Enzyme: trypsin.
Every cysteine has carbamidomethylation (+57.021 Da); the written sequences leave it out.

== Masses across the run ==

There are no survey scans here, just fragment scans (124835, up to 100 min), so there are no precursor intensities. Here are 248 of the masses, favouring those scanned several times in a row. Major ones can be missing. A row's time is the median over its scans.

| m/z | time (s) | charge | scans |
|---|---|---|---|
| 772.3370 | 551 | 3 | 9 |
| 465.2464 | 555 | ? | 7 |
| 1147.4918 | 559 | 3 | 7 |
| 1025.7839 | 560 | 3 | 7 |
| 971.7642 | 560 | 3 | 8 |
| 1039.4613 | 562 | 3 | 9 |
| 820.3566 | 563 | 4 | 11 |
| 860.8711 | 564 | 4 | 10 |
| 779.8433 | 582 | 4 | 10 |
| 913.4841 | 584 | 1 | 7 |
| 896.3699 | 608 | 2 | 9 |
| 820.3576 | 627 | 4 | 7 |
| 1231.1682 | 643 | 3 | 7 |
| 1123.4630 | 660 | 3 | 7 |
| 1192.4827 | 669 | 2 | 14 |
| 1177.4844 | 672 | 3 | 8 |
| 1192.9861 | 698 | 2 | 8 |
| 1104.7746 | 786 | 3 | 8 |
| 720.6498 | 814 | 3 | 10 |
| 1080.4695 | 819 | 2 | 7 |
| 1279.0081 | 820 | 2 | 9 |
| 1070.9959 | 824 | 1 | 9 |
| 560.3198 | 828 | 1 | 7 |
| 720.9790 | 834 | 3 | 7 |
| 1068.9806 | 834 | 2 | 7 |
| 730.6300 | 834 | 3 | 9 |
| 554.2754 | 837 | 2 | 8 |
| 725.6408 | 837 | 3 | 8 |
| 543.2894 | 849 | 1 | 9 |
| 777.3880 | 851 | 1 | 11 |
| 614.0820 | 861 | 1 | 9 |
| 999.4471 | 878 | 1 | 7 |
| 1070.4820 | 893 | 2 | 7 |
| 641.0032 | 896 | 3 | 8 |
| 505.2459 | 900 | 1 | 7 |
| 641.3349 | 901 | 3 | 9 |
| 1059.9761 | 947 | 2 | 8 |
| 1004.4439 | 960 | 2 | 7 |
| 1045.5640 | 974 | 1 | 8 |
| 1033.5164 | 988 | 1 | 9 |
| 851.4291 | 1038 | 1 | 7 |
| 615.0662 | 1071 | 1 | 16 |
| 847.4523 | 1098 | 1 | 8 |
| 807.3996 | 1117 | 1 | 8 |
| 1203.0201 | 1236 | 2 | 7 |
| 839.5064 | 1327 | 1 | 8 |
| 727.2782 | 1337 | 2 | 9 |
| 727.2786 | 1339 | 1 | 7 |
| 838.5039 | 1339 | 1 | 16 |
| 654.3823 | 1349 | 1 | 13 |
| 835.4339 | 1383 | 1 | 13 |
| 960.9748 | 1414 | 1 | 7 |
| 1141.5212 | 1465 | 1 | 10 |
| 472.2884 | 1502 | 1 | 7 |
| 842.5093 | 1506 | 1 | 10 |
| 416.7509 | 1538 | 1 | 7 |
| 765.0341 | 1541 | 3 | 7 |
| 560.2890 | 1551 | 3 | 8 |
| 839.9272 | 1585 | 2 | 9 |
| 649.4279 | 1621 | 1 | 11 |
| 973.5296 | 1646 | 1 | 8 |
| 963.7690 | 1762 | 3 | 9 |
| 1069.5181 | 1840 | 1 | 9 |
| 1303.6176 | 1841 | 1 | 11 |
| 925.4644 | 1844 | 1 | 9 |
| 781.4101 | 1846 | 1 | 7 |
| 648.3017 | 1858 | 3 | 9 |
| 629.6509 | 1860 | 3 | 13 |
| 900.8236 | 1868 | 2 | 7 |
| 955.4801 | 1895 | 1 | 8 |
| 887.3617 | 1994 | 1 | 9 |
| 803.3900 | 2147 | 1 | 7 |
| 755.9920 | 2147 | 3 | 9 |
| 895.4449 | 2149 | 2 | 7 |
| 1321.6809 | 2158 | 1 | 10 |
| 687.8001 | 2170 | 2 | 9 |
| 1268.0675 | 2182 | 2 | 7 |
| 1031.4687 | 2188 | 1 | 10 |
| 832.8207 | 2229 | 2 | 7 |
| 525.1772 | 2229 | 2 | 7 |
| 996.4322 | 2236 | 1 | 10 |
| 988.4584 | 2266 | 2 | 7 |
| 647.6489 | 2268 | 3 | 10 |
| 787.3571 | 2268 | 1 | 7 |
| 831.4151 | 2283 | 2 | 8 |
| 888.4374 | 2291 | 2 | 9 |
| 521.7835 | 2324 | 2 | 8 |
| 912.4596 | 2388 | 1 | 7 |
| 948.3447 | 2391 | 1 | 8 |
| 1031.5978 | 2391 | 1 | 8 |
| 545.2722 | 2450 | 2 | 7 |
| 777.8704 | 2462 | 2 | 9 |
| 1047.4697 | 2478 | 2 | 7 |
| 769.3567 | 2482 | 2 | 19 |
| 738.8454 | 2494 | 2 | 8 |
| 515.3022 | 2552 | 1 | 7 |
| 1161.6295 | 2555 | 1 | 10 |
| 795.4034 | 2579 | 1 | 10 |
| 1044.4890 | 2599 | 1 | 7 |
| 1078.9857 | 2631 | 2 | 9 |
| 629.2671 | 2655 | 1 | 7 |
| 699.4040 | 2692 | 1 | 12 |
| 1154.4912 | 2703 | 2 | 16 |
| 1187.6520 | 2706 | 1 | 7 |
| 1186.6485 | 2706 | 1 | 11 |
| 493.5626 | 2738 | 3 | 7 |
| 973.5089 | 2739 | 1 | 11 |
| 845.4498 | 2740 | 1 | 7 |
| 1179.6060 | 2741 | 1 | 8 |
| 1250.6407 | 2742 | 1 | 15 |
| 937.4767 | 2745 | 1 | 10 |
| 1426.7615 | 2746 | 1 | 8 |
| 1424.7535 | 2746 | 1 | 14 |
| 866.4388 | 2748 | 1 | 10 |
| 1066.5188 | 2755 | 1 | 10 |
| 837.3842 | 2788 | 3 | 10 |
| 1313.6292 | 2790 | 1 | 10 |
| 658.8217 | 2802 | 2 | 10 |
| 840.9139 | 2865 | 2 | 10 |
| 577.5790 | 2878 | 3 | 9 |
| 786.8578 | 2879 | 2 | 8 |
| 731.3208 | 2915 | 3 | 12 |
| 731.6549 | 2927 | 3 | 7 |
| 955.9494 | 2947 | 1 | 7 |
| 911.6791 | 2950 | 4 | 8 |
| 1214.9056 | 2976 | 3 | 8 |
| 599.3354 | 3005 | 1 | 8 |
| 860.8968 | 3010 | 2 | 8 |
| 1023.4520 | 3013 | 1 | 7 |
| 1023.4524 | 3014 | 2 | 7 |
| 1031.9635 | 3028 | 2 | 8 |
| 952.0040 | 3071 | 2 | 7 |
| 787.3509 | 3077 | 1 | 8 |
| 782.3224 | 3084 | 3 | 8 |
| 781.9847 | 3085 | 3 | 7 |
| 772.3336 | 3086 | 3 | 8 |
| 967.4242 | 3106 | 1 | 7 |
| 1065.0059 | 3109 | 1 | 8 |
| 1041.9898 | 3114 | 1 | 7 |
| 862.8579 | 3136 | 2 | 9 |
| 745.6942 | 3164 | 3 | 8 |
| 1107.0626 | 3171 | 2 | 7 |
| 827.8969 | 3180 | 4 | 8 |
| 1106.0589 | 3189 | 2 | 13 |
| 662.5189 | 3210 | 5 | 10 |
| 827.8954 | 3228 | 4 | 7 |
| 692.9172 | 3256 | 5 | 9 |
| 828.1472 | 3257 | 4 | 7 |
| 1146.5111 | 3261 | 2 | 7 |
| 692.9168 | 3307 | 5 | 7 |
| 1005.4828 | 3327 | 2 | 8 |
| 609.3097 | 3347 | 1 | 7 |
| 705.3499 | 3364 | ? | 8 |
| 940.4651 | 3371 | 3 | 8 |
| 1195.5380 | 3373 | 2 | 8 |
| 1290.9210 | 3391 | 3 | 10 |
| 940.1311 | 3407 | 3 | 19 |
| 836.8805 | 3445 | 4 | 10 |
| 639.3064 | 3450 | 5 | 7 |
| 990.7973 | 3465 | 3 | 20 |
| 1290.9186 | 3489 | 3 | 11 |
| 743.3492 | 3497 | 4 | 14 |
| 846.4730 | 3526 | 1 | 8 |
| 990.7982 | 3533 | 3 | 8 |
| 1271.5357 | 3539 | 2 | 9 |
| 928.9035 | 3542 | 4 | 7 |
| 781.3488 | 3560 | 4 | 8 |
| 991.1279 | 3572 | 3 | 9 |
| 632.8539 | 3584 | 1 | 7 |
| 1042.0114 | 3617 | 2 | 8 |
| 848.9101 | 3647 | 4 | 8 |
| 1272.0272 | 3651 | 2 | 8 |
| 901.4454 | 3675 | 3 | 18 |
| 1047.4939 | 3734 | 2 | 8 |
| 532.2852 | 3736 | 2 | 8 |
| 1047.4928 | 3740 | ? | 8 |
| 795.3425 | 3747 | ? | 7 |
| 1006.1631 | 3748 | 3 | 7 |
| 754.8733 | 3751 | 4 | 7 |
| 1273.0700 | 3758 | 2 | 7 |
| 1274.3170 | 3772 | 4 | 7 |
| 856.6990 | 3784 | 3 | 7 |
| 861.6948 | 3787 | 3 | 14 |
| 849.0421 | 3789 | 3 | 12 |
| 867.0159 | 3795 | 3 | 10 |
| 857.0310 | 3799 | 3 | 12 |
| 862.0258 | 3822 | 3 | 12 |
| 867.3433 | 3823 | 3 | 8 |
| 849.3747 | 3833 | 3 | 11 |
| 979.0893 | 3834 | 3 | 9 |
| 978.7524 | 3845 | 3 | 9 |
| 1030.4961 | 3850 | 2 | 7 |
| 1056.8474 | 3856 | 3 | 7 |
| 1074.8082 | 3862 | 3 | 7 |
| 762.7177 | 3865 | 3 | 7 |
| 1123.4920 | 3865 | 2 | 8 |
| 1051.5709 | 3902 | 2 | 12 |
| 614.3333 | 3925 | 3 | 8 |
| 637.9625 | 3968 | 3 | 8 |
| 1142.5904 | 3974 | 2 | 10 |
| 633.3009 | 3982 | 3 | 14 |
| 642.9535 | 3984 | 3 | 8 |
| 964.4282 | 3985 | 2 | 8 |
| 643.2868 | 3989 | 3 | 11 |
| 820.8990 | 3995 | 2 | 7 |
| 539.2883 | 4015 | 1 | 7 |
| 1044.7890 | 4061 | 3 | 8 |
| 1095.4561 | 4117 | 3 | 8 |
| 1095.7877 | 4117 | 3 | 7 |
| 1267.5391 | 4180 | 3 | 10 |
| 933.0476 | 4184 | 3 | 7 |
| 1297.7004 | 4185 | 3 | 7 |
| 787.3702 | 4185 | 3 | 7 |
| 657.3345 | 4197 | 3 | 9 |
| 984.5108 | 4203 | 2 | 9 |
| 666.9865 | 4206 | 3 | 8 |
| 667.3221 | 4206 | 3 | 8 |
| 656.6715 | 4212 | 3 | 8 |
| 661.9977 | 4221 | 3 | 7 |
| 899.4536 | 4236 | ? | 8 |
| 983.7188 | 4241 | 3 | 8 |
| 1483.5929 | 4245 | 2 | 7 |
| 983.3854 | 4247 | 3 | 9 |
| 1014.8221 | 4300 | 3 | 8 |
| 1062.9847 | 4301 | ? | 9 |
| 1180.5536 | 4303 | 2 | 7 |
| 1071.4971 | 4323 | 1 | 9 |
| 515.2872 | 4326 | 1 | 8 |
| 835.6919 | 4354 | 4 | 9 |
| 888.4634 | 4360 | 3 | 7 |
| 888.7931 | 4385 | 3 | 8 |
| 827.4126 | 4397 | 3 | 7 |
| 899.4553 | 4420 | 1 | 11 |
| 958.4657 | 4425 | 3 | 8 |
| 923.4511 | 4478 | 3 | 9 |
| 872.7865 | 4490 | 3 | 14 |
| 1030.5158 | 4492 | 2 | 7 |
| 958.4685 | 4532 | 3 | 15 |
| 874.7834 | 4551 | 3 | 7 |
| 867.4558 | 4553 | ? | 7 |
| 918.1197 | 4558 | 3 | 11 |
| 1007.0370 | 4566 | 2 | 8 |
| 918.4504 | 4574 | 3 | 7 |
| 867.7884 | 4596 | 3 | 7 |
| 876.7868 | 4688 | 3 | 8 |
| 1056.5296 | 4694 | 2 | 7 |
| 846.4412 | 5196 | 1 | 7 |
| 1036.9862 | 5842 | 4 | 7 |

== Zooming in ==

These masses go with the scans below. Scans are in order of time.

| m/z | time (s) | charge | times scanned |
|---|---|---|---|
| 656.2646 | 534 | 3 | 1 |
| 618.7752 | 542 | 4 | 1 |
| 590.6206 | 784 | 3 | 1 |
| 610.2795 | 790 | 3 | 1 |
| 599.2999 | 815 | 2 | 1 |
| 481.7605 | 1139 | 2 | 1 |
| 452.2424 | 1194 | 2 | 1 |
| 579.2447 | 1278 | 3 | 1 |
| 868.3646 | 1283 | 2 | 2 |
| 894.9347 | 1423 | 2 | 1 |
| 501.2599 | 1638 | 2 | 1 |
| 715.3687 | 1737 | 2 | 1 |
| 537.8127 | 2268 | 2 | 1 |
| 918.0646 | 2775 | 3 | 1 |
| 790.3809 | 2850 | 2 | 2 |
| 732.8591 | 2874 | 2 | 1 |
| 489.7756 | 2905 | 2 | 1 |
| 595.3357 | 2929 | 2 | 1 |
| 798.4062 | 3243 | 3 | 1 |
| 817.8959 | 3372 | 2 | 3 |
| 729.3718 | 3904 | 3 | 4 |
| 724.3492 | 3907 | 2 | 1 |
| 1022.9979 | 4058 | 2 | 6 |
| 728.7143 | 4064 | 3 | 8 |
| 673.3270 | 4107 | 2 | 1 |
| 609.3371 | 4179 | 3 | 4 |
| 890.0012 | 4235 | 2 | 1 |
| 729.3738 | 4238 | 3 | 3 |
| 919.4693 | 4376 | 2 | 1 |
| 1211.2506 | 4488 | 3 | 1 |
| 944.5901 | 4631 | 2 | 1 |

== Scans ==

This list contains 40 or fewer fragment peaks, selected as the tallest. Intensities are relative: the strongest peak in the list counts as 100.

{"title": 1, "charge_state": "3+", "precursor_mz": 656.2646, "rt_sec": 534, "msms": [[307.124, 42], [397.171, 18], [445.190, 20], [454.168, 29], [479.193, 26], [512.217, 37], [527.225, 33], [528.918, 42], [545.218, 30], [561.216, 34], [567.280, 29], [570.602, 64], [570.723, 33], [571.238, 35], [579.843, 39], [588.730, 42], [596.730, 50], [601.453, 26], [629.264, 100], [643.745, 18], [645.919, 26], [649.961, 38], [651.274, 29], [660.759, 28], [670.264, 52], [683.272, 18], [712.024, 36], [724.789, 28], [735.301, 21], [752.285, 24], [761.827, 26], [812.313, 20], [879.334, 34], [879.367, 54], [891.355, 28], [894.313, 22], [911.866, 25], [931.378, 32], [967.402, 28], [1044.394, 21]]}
Suggested sequence: GEQHGSSSGSSSSYGQHGSGS 90%
Peak annotations: 629.264 [y7]; 879.367 [y9]; 307.124 [y4]; 527.225 [y11++]; 570.723 [y12++]; 931.378 [b20++]; 660.759 [b14-H2O++]; 752.285 [b8-H2O]; 683.272 [b7]

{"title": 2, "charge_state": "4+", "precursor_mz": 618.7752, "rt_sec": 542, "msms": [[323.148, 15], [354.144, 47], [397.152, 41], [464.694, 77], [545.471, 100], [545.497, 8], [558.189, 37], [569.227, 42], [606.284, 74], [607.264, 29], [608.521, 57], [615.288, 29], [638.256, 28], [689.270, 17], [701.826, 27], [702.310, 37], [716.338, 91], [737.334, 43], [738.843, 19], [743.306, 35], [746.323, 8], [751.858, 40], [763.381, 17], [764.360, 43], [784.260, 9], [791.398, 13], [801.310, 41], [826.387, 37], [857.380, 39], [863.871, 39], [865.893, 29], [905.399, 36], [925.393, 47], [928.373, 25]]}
Suggested sequence: HTQN(deam)SSSGQAASSHEQ(deam)ARSSAGER 35%; alternatively HTQN(deam)SSSGQAASSHEQAR(cit)SSAGER 15%; alternatively HTQ(deam)NSSSGQAASSHEQ(deam)ARSSAGER 15%; alternatively HTQNSSSGQ(deam)AASSHEQ(deam)ARSSAGER 10%
The site of the modification is ambiguous.
Peak annotations, assuming the first: 464.694 [b9++]; 606.284 [y6]; 925.393 [b18-NH3++]; 737.334 [y14++]; 569.227 [b5]; 743.306 [b7]; 638.256 [b6-H2O]; 701.826 [y13++]; 928.373 [b9]

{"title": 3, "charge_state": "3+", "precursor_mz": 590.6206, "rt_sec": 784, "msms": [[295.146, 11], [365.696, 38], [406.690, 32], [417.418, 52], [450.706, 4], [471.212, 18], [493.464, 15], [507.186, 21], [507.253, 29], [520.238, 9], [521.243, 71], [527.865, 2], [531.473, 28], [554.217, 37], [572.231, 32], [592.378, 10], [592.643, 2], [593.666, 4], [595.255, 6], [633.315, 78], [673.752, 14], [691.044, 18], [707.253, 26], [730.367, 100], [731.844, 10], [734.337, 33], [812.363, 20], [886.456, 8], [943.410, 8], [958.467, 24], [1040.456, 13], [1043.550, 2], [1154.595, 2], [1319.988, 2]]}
Suggested sequence: SRHENTSQ(deam)VPLQ(deam)ESR 60%
Peak annotations: 730.367 [y6]; 633.315 [y5]; 365.696 [y6++]; 406.690 [b7++]; 958.467 [y8]; 812.363 [b7]; 471.212 [b8++]; 1040.456 [b9]; 520.238 [y4]

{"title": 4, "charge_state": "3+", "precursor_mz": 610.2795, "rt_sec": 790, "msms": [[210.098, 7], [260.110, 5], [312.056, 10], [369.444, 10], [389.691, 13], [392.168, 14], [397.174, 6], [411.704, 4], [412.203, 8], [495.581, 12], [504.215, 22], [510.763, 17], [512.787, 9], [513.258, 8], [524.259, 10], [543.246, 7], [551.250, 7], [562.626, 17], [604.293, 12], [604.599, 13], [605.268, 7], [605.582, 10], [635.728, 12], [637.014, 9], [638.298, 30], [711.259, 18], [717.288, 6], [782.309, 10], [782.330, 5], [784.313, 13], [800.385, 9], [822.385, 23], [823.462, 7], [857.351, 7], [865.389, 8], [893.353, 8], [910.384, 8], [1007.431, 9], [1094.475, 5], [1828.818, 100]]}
Suggested sequence: IQHMQPSPQACN(deam)SAMK 85%
Peak annotations: 1828.818 [parent]; 638.298 [b5]; 822.385 [b7]; 504.215 [y9++]; 604.599 [parent-NH3+++]; 524.259 [b9++]; 782.309 [y7]; 1007.431 [y9]; 910.384 [y8]; 893.353 [y8-NH3]; 210.098 [y4-NH3++]; 551.250 [y5]; 717.288 [y13-NH3++]; 1094.475 [y10]; 411.704 [b7++]

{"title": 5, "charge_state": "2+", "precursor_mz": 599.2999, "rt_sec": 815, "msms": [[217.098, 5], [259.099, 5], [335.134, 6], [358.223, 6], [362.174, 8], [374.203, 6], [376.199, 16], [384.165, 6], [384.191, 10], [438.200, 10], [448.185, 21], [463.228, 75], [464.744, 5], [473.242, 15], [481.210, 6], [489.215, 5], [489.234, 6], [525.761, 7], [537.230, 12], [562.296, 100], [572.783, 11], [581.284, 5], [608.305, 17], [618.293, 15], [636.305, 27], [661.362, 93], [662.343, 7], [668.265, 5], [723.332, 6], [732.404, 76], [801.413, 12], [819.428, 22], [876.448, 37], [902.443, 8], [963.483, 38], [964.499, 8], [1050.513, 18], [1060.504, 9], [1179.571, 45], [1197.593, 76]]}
Suggested sequence: AYSGSAMRQAR 98%
Peak annotations: 661.362 [y5]; 732.404 [y6]; 963.483 [y9]; 876.448 [y8]; 819.428 [y7]; 448.185 [b5-H2O]; 473.242 [y9-H2O++]; 801.413 [y7-H2O]; 537.230 [b6]; 668.265 [b7]; 217.098 [b2-H2O]

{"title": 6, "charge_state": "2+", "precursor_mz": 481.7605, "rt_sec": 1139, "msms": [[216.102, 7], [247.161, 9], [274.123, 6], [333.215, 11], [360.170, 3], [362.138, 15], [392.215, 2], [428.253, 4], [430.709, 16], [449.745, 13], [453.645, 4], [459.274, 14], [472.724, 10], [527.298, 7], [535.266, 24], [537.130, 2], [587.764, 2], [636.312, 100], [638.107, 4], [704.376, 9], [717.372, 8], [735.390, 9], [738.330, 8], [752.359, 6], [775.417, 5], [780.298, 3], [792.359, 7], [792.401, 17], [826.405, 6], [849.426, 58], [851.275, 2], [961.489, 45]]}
Suggested sequence: LGGVTSAMAR 99%
Peak annotations: 636.312 [y6]; 849.426 [y9]; 535.266 [y5]; 792.401 [y8]; 735.390 [y7]; 717.372 [b8]; 274.123 [int. AMA]; 428.253 [b5]; 360.170 [y3-NH3]

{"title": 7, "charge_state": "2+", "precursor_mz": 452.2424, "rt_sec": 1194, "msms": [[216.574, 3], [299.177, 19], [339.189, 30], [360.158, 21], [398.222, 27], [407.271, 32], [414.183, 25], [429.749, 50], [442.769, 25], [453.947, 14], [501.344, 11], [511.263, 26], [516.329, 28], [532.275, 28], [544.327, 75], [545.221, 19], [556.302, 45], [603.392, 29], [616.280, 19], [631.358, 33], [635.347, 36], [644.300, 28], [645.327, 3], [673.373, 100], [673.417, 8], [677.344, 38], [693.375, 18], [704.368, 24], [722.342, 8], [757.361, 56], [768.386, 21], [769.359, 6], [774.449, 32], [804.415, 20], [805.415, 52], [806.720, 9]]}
Suggested sequence: VMEHFIK 75%
Peak annotations: 673.373 [y5]; 544.327 [y4]; 757.361 [b6]; 407.271 [y3]; 644.300 [b5]; 398.222 [int. HFI]; 414.183 [int. EHF]; 360.158 [b3]; 804.415 [y6]; 545.221 [int. MEHF]

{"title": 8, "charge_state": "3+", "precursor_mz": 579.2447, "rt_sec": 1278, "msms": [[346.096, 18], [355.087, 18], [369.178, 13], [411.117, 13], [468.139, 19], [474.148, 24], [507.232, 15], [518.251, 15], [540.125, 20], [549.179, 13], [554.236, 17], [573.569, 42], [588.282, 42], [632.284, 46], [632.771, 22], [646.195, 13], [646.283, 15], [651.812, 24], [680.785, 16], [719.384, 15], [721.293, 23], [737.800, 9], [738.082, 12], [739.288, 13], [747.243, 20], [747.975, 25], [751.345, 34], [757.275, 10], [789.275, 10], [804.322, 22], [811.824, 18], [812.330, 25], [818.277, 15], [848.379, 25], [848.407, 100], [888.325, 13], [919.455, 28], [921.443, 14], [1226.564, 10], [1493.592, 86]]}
Suggested sequence: IEDDN(deam)DNAPYFEHR 55%; alternatively IEDDNDN(deam)APYFEHR 45%
The site of the modification is ambiguous.
Peak annotations, assuming the first: 848.407 [y6]; 1493.592 [y12]; 632.284 [y10++]; 588.282 [y4]; 573.569 [parent-NH3+++]; 751.345 [y5]; 919.455 [y7]; 812.330 [y13++ M+1]; 811.824 [y13++]; 680.785 [y11-H2O++]; 888.325 [b8]

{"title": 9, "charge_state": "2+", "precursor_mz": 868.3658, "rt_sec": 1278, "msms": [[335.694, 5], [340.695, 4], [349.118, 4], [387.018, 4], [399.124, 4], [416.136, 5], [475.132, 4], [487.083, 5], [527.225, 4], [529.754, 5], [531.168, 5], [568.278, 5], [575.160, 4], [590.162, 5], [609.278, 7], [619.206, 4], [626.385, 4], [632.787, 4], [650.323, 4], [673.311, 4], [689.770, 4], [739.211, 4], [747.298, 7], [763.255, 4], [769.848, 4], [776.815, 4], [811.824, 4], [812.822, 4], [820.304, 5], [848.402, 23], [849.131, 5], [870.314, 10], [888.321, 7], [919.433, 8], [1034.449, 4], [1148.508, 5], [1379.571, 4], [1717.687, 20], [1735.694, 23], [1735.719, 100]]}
Suggested sequence: IEDDN(deam)DNAPYFEHR 65%; alternatively IEDDNDN(deam)APYFEHR 20%
The site of the modification is ambiguous.
Peak annotations, assuming the first: 1735.719 [parent]; 848.402 [y6]; 870.314 [b8-H2O]; 919.433 [y7]; 747.298 [y12++]; 888.321 [b8]; 1148.508 [y9]; 811.824 [y13++]

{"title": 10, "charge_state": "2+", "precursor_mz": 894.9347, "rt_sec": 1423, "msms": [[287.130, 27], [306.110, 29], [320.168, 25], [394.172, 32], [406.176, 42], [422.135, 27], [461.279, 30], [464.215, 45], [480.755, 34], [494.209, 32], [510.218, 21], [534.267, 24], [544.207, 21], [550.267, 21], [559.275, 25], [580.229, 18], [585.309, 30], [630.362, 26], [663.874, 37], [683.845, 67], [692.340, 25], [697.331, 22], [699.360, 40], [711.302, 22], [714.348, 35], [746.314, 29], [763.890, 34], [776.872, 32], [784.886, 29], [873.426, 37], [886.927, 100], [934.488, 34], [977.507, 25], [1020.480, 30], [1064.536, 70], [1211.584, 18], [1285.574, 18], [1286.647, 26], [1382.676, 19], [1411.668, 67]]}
Suggested sequence: YGVSGGGFSSASN(deam)RGGSIK 35%; alternatively YGVSGGGFSSASNR(cit)GGSIK 30%
The site of the modification is ambiguous.
Peak annotations, assuming the first: 1064.536 [y11]; 464.215 [b5]; 873.426 [y9-NH3]; 461.279 [y5]; 784.886 [y17++]; 977.507 [y10]; 1382.676 [y15]; 1211.584 [y12]

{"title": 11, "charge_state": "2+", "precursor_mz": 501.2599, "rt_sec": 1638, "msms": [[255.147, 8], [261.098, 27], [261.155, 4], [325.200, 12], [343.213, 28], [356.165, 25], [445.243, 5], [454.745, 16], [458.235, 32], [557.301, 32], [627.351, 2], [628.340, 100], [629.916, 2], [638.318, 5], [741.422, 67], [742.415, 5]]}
Suggested sequence: EMLAVDAPR 99%
Peak annotations: 628.340 [y6]; 741.422 [y7]; 458.235 [y4]; 557.301 [y5]; 343.213 [y3]; 356.165 [b3-H2O]; 325.200 [y3-H2O]; 255.147 [y2-NH3]

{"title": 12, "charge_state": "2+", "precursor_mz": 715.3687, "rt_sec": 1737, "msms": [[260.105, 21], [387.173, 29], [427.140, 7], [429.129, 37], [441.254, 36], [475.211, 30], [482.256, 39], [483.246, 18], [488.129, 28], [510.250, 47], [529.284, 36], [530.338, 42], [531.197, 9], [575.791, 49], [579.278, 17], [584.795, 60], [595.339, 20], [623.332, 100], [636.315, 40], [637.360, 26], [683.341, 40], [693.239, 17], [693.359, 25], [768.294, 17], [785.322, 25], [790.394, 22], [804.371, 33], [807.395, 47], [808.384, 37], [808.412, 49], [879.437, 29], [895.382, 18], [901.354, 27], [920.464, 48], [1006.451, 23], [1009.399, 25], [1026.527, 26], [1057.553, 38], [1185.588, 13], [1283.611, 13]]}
Suggested sequence: IMQHLNAAFEGAK 99%
Peak annotations: 623.332 [b5]; 584.795 [y11-NH3++]; 808.412 [b7]; 807.395 [y8]; 510.250 [b4]; 482.256 [a4]; 1057.553 [y10]; 529.284 [y10++]; 879.437 [b8]; 1026.527 [b9]; 693.359 [y7]; 790.394 [b7-H2O]; 260.105 [int. MQ]; 595.339 [a5]; 1283.611 [b12]; 1185.588 [y11]

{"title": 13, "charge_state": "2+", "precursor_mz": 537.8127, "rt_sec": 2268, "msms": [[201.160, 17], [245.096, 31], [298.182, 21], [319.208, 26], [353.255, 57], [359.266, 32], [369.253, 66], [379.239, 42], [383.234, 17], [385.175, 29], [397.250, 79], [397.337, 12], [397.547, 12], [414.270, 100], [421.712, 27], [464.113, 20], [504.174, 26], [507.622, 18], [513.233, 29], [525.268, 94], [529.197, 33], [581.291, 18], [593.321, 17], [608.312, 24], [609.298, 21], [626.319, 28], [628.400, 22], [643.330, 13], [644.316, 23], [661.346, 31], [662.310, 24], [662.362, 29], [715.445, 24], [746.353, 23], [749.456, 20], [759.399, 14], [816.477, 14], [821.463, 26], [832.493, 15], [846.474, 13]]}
Suggested sequence: none found

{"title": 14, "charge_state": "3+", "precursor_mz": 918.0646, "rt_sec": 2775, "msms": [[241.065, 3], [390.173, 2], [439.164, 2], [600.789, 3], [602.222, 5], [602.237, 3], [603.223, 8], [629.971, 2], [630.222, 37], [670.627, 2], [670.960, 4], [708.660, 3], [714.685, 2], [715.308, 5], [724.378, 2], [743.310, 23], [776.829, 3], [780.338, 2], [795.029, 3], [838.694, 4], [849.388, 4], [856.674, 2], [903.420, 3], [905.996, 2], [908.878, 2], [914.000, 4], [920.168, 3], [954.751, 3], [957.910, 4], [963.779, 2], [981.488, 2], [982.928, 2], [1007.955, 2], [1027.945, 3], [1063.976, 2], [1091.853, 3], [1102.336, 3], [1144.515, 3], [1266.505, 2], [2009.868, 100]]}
Suggested sequence: none found

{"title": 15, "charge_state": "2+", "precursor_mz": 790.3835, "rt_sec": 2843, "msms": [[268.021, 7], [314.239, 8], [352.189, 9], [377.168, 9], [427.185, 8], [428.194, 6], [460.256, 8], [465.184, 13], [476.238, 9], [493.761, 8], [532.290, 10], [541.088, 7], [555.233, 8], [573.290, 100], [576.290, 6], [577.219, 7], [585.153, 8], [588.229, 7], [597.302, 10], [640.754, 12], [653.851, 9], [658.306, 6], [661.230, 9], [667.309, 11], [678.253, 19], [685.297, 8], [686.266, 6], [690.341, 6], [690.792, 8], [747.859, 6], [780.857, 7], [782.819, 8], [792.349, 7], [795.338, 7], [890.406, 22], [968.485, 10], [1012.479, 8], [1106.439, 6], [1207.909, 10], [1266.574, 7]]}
Suggested sequence: IVTMDSNFVPVN(deam)DK 35%
Peak annotations: 573.290 [y5]; 890.406 [b8-H2O]; 476.238 [y4]; 377.168 [y3]; 427.185 [int. PVN(deam)D]; 1266.574 [y11]

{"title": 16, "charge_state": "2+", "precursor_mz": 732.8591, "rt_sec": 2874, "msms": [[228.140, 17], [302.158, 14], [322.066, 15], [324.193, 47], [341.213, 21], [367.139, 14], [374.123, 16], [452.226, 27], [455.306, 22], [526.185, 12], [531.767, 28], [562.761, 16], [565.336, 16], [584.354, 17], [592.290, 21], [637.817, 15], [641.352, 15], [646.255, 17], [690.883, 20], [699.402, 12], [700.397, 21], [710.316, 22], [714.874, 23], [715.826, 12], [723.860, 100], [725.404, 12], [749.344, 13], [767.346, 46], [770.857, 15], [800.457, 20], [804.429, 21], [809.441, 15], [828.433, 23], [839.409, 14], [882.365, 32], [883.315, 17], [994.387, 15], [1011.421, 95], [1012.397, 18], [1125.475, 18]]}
Suggested sequence: QVLIEDEWYNR 99%
Peak annotations: 723.860 [parent-H2O++]; 1011.421 [y7]; 324.193 [b3-NH3]; 767.346 [y5]; 882.365 [y6]; 452.226 [y3]; 341.213 [b3]; 562.761 [y8++]; 565.336 [b5-H2O]; 994.387 [y7-NH3]; 749.344 [y5-H2O]

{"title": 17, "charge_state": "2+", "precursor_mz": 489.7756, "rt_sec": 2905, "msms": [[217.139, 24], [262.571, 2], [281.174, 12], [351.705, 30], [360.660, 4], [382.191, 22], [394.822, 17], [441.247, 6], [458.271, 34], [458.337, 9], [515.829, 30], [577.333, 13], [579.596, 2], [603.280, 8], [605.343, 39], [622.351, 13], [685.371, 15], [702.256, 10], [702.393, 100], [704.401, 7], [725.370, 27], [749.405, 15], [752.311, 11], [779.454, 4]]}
Suggested sequence: YLPFVPSR 70%
Peak annotations: 702.393 [y6]; 605.343 [y5]; 458.271 [y4]; 351.705 [y6++]; 685.371 [y6-NH3]; 441.247 [y4-NH3]

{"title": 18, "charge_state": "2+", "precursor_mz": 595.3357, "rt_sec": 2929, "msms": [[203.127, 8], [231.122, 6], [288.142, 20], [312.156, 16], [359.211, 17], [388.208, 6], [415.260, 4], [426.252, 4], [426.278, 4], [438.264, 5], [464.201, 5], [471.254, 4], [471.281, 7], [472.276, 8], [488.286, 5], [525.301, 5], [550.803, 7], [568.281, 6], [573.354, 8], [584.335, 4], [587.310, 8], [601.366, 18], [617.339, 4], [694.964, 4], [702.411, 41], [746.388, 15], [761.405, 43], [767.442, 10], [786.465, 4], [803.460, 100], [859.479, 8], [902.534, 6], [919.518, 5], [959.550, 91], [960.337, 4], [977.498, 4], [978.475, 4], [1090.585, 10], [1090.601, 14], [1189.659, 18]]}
Suggested sequence: VMGVTTLDVVR 99%
Peak annotations: 803.460 [y7]; 959.550 [y9]; 702.411 [y6]; 288.142 [b3]; 601.366 [y5]; 1189.659 [parent]; 1090.585 [y10]; 471.281 [y9-H2O++]; 902.534 [y8]; 488.286 [y4]; 471.254 [y4-NH3]; 584.335 [y5-NH3]

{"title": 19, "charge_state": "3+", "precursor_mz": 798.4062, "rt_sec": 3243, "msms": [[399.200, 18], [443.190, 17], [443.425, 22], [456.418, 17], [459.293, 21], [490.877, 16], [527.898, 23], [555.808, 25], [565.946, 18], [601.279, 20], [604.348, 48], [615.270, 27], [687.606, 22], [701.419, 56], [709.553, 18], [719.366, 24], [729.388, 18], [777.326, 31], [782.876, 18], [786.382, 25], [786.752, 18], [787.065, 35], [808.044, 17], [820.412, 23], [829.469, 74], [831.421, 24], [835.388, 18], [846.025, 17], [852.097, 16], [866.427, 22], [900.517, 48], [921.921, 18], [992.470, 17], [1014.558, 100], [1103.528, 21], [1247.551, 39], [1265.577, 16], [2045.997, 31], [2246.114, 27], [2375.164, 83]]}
Suggested sequence: KAFSAVDTDGN(deam)GTINAQELGAALK picked at isotope +1 90%
Peak annotations: 1014.558 [y10]; 829.469 [y8]; 701.419 [y7]; 900.517 [y9]; 604.348 [b6]; 1247.551 [b13-H2O]; 2045.997 [y21]; 2246.114 [b23]; 555.808 [y11-NH3++]; 719.366 [b7]; 820.412 [b8]; 459.293 [y5]; 729.388 [y15++]; 443.190 [int. NAQE]; 992.470 [b10]; 1265.577 [b13]

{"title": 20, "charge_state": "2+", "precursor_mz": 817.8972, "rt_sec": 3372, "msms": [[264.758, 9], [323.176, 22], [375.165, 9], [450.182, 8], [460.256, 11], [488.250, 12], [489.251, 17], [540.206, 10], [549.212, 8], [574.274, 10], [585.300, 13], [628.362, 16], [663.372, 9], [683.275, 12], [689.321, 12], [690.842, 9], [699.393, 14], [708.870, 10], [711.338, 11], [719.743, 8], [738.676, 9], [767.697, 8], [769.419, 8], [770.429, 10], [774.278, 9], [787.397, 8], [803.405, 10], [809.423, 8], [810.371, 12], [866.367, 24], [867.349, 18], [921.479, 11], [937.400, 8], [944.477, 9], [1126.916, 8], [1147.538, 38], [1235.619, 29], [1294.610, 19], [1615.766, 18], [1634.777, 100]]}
Suggested sequence: QSRWMALADNPSTR picked at isotope +2 40%; alternatively Q(deam)SRWMALADNPSTR picked at isotope +1 10%; alternatively QSRWMALADN(deam)PSTR picked at isotope +1 5%
The 1 Da shift has two readings: isotope or deamidation.
Peak annotations, assuming the first: 689.321 [b5]; 460.256 [y4]; 944.477 [b8]

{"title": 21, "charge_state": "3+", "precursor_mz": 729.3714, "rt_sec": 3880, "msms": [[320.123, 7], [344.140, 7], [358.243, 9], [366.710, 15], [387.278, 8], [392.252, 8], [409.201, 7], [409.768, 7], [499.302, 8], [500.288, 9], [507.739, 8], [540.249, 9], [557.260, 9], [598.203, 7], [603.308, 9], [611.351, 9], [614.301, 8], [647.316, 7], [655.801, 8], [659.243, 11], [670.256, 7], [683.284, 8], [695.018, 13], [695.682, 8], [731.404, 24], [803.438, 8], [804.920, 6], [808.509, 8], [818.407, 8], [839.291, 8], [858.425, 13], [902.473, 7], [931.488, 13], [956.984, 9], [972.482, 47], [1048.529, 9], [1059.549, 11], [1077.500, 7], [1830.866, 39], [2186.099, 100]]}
Suggested sequence: NKLN(deam)DLEDALQQ(deam)AKEDLAR 85%
Peak annotations: 2186.099 [parent]; 972.482 [y17++]; 1830.866 [y16]; 731.404 [y6]; 858.425 [y15++]; 931.488 [y8]; 1059.549 [y9]; 603.308 [y5]; 507.739 [b9++]

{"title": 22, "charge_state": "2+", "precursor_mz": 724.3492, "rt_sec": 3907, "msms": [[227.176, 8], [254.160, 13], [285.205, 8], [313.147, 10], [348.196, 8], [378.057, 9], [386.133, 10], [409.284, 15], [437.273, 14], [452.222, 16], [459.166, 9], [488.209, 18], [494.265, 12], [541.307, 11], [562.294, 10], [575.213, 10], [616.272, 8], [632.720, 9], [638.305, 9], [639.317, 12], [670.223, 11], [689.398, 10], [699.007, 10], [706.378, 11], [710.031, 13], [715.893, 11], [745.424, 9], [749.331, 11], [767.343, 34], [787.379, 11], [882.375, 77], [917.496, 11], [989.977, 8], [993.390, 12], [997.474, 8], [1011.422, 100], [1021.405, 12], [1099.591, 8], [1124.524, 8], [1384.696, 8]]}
Against scan 16, this peptide measures about 17.02 Da lighter. Shared peaks include scan 16's y3, y5, y6 and y7.
Suggested sequence: (pyro)-QVLIEDEWYNR 99%
Peak annotations: 1011.422 [y7]; 882.375 [y6]; 767.343 [y5]; 452.222 [y3]; 437.273 [b4]; 993.390 [y7-H2O]; 749.331 [y5-H2O]; 638.305 [y4]; 227.176 [int. LI]

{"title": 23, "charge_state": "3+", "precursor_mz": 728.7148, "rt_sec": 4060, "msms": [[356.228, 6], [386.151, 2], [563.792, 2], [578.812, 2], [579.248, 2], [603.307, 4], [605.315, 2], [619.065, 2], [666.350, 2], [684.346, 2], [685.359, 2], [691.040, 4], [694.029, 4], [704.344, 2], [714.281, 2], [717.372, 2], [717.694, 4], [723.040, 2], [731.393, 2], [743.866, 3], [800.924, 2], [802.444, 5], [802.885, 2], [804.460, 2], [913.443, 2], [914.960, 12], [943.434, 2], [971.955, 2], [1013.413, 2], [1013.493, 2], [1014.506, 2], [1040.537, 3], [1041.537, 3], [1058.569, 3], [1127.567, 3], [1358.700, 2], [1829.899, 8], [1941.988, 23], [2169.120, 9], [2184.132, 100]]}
Suggested sequence: NKLNDLEDALQQAKEDLAR 99%
Peak annotations: 2184.132 [parent]; 1941.988 [y17]; 914.960 [y16++]; 356.228 [b3]; 802.444 [y7]; 603.307 [y5]; 1041.537 [y9-NH3]; 1058.569 [y9]; 743.866 [y13++]; 1040.537 [y9-H2O]; 731.393 [y6]; 1013.493 [b9]; 913.443 [b16++]; 723.040 [parent-NH3+++]; 563.792 [b10++]

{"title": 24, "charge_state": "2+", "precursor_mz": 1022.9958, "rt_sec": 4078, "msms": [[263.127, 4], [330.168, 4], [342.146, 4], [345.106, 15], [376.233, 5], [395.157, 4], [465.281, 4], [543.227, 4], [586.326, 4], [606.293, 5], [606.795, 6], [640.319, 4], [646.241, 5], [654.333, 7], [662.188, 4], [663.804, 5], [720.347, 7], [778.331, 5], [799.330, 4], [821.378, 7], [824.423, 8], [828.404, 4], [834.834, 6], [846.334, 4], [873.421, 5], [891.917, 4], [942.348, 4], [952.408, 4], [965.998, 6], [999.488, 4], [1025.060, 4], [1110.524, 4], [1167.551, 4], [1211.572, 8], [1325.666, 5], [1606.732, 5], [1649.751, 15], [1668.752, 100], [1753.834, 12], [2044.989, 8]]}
Suggested sequence: no confident match

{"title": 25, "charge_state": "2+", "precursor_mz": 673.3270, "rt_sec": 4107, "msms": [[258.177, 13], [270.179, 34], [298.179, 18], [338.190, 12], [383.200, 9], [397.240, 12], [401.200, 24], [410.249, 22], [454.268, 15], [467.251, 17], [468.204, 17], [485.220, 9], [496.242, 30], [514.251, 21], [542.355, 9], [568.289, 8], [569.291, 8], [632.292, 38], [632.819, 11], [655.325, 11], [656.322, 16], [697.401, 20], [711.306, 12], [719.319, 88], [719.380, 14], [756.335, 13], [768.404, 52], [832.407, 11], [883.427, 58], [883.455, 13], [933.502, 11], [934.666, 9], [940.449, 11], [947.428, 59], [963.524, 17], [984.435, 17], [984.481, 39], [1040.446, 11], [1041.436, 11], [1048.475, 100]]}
Suggested sequence: (ac)-AALTDLSFM(ox)YR 99%
Peak annotations: 1048.475 [y8]; 719.319 [y5]; 947.428 [y7]; 768.404 [y6-CH4SO]; 984.481 [y8-CH4SO]; 632.292 [y4]; 270.179 [a3]; 496.242 [b5-H2O]; 514.251 [b5]; 298.179 [b3]; 832.407 [y6]; 655.325 [y5-CH4SO]; 485.220 [y3]; 568.289 [y4-CH4SO]

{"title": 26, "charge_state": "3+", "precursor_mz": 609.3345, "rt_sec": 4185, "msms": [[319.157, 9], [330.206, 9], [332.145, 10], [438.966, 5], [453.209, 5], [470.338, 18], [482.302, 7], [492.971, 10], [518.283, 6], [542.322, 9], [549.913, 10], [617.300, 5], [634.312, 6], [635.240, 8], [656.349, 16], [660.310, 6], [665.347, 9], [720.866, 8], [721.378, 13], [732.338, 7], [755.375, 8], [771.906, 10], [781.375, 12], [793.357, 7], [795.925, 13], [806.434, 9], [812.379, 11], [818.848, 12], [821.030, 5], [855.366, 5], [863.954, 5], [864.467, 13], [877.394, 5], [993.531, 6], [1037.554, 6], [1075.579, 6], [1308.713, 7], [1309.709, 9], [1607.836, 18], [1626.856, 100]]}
Suggested sequence: unassigned

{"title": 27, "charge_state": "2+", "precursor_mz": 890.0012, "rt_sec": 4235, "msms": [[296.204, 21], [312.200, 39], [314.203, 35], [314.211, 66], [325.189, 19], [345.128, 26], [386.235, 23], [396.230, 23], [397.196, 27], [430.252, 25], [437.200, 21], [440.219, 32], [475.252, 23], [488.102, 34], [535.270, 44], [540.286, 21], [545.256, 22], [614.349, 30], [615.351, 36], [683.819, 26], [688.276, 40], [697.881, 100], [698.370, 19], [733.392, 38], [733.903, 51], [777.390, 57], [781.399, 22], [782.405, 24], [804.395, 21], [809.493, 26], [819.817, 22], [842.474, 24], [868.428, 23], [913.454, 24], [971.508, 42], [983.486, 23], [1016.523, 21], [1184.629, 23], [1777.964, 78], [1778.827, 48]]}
Suggested sequence: SLLAPLNVELDPEIQK 90%
Peak annotations: 697.881 [y12++]; 314.211 [b3]; 971.508 [y8]; 733.392 [y13++]; 614.349 [y5]; 842.474 [y7]; 1184.629 [y10]; 325.189 [int. PLN]

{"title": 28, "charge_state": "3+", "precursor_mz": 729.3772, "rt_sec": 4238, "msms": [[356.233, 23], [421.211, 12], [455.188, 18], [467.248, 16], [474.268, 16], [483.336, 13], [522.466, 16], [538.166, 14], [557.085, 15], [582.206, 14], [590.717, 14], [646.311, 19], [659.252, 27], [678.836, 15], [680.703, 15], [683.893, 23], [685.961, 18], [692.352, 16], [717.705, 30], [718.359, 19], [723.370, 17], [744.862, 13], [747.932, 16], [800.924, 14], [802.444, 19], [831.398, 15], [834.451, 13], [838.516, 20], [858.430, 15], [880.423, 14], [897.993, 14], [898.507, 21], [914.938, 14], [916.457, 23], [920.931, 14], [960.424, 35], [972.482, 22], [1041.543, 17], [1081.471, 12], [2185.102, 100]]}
Suggested sequence: NKLN(deam)DLEDALQQ(deam)AKEDLAR 20%; alternatively NKLNDLEDALQ(deam)QAKEDLAR picked at isotope +1 20%; alternatively NKLN(deam)DLEDALQ(deam)QAKEDLAR 15%; alternatively NKLN(deam)DLEDALQQAKEDLAR picked at isotope +1 5%
Peak annotations, assuming the first: 356.233 [b3]; 972.482 [y17++]; 802.444 [y7]; 1041.543 [y9-H2O]; 723.370 [parent-H2O+++]; 474.268 [y4]; 858.430 [y15++]; 800.924 [y14++]

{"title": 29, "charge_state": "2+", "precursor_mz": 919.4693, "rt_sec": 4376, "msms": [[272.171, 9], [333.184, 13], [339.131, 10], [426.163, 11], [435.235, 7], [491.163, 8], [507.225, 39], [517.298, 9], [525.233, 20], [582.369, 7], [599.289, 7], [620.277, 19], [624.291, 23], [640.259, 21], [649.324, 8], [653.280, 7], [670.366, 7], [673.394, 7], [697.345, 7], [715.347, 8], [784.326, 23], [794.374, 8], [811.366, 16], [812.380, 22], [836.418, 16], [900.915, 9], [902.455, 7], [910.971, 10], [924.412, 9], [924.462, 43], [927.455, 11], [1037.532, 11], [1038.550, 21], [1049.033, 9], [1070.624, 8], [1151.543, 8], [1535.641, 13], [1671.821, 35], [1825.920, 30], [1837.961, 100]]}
Suggested sequence: (pyro)-QEGDNIQNAVLGVIAEGK 60%
Peak annotations: 640.259 [b6]; 910.971 [parent-NH3++]; 517.298 [y5]; 1070.624 [y11]; 673.394 [y7]

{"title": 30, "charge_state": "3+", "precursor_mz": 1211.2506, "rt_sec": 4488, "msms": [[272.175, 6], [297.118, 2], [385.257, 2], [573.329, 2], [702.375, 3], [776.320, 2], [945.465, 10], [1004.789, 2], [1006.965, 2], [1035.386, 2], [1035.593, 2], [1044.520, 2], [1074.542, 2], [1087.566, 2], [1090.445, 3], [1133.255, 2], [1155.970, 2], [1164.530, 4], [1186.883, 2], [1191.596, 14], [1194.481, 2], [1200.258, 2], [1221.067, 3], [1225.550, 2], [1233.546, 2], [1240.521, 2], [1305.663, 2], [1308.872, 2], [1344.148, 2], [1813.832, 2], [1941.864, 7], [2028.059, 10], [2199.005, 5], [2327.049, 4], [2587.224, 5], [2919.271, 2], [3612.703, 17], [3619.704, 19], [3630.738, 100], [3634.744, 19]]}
Suggested sequence: YLCGAHSDGQLQEGSPIQAWQLFVNEESTIPR picked at isotope +1 85%
Peak annotations: 3630.738 [parent]; 1191.596 [y10]; 2028.059 [y17]; 945.465 [y8]; 1941.864 [b18]; 272.175 [y2]; 2587.224 [b23]; 2199.005 [b20]; 2327.049 [b21]; 702.375 [y6]; 1044.520 [y9]; 1006.965 [b19++]; 385.257 [y3]; 1813.832 [b17]; 573.329 [y5]

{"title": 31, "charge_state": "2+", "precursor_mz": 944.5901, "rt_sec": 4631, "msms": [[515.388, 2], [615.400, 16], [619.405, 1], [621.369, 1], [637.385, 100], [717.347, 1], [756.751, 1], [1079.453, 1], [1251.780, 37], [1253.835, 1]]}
Suggested sequence: no confident match

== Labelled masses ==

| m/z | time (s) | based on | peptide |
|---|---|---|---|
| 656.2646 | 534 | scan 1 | GEQHGSSSGSSSSYGQHGSGS |
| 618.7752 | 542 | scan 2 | HTQN(deam)SSSGQAASSHEQ(deam)ARSSAGER (only a guess) |
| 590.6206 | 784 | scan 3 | SRHENTSQ(deam)VPLQ(deam)ESR (uncertain) |
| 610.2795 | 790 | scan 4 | IQHMQPSPQACN(deam)SAMK |
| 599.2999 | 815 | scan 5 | AYSGSAMRQAR |
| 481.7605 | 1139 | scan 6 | LGGVTSAMAR |
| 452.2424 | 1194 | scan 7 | VMEHFIK (uncertain) |
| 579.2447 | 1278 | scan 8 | IEDDN(deam)DNAPYFEHR (site uncertain) |
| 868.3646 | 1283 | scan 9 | IEDDN(deam)DNAPYFEHR (site uncertain) |
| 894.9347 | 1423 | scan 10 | YGVSGGGFSSASN(deam)RGGSIK (only a guess) |
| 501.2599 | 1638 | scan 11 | EMLAVDAPR |
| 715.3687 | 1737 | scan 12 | IMQHLNAAFEGAK |
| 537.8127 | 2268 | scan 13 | unlabelled |
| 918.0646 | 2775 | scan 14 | unlabelled |
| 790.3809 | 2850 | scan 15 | IVTMDSNFVPVN(deam)DK (only a guess) |
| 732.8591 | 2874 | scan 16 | QVLIEDEWYNR |
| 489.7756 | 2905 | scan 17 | YLPFVPSR (uncertain) |
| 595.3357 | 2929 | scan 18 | VMGVTTLDVVR |
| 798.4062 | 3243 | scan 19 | KAFSAVDTDGN(deam)GTINAQELGAALK picked at isotope +1 |
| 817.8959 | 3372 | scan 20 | QSRWMALADNPSTR picked at isotope +2 (only a guess) |
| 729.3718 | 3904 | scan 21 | NKLN(deam)DLEDALQQ(deam)AKEDLAR |
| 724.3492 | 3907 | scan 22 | (pyro)-QVLIEDEWYNR |
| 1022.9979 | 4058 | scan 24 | unlabelled |
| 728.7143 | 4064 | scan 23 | NKLNDLEDALQQAKEDLAR |
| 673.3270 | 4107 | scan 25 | (ac)-AALTDLSFM(ox)YR |
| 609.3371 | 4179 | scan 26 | unlabelled |
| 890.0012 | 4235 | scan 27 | SLLAPLNVELDPEIQK |
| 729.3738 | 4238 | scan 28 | NKLN(deam)DLEDALQQ(deam)AKEDLAR (only a guess) |
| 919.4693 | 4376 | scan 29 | (pyro)-QEGDNIQNAVLGVIAEGK (uncertain) |
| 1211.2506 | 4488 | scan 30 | YLCGAHSDGQLQEGSPIQAWQLFVNEESTIPR picked at isotope +1 |
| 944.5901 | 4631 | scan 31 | unlabelled |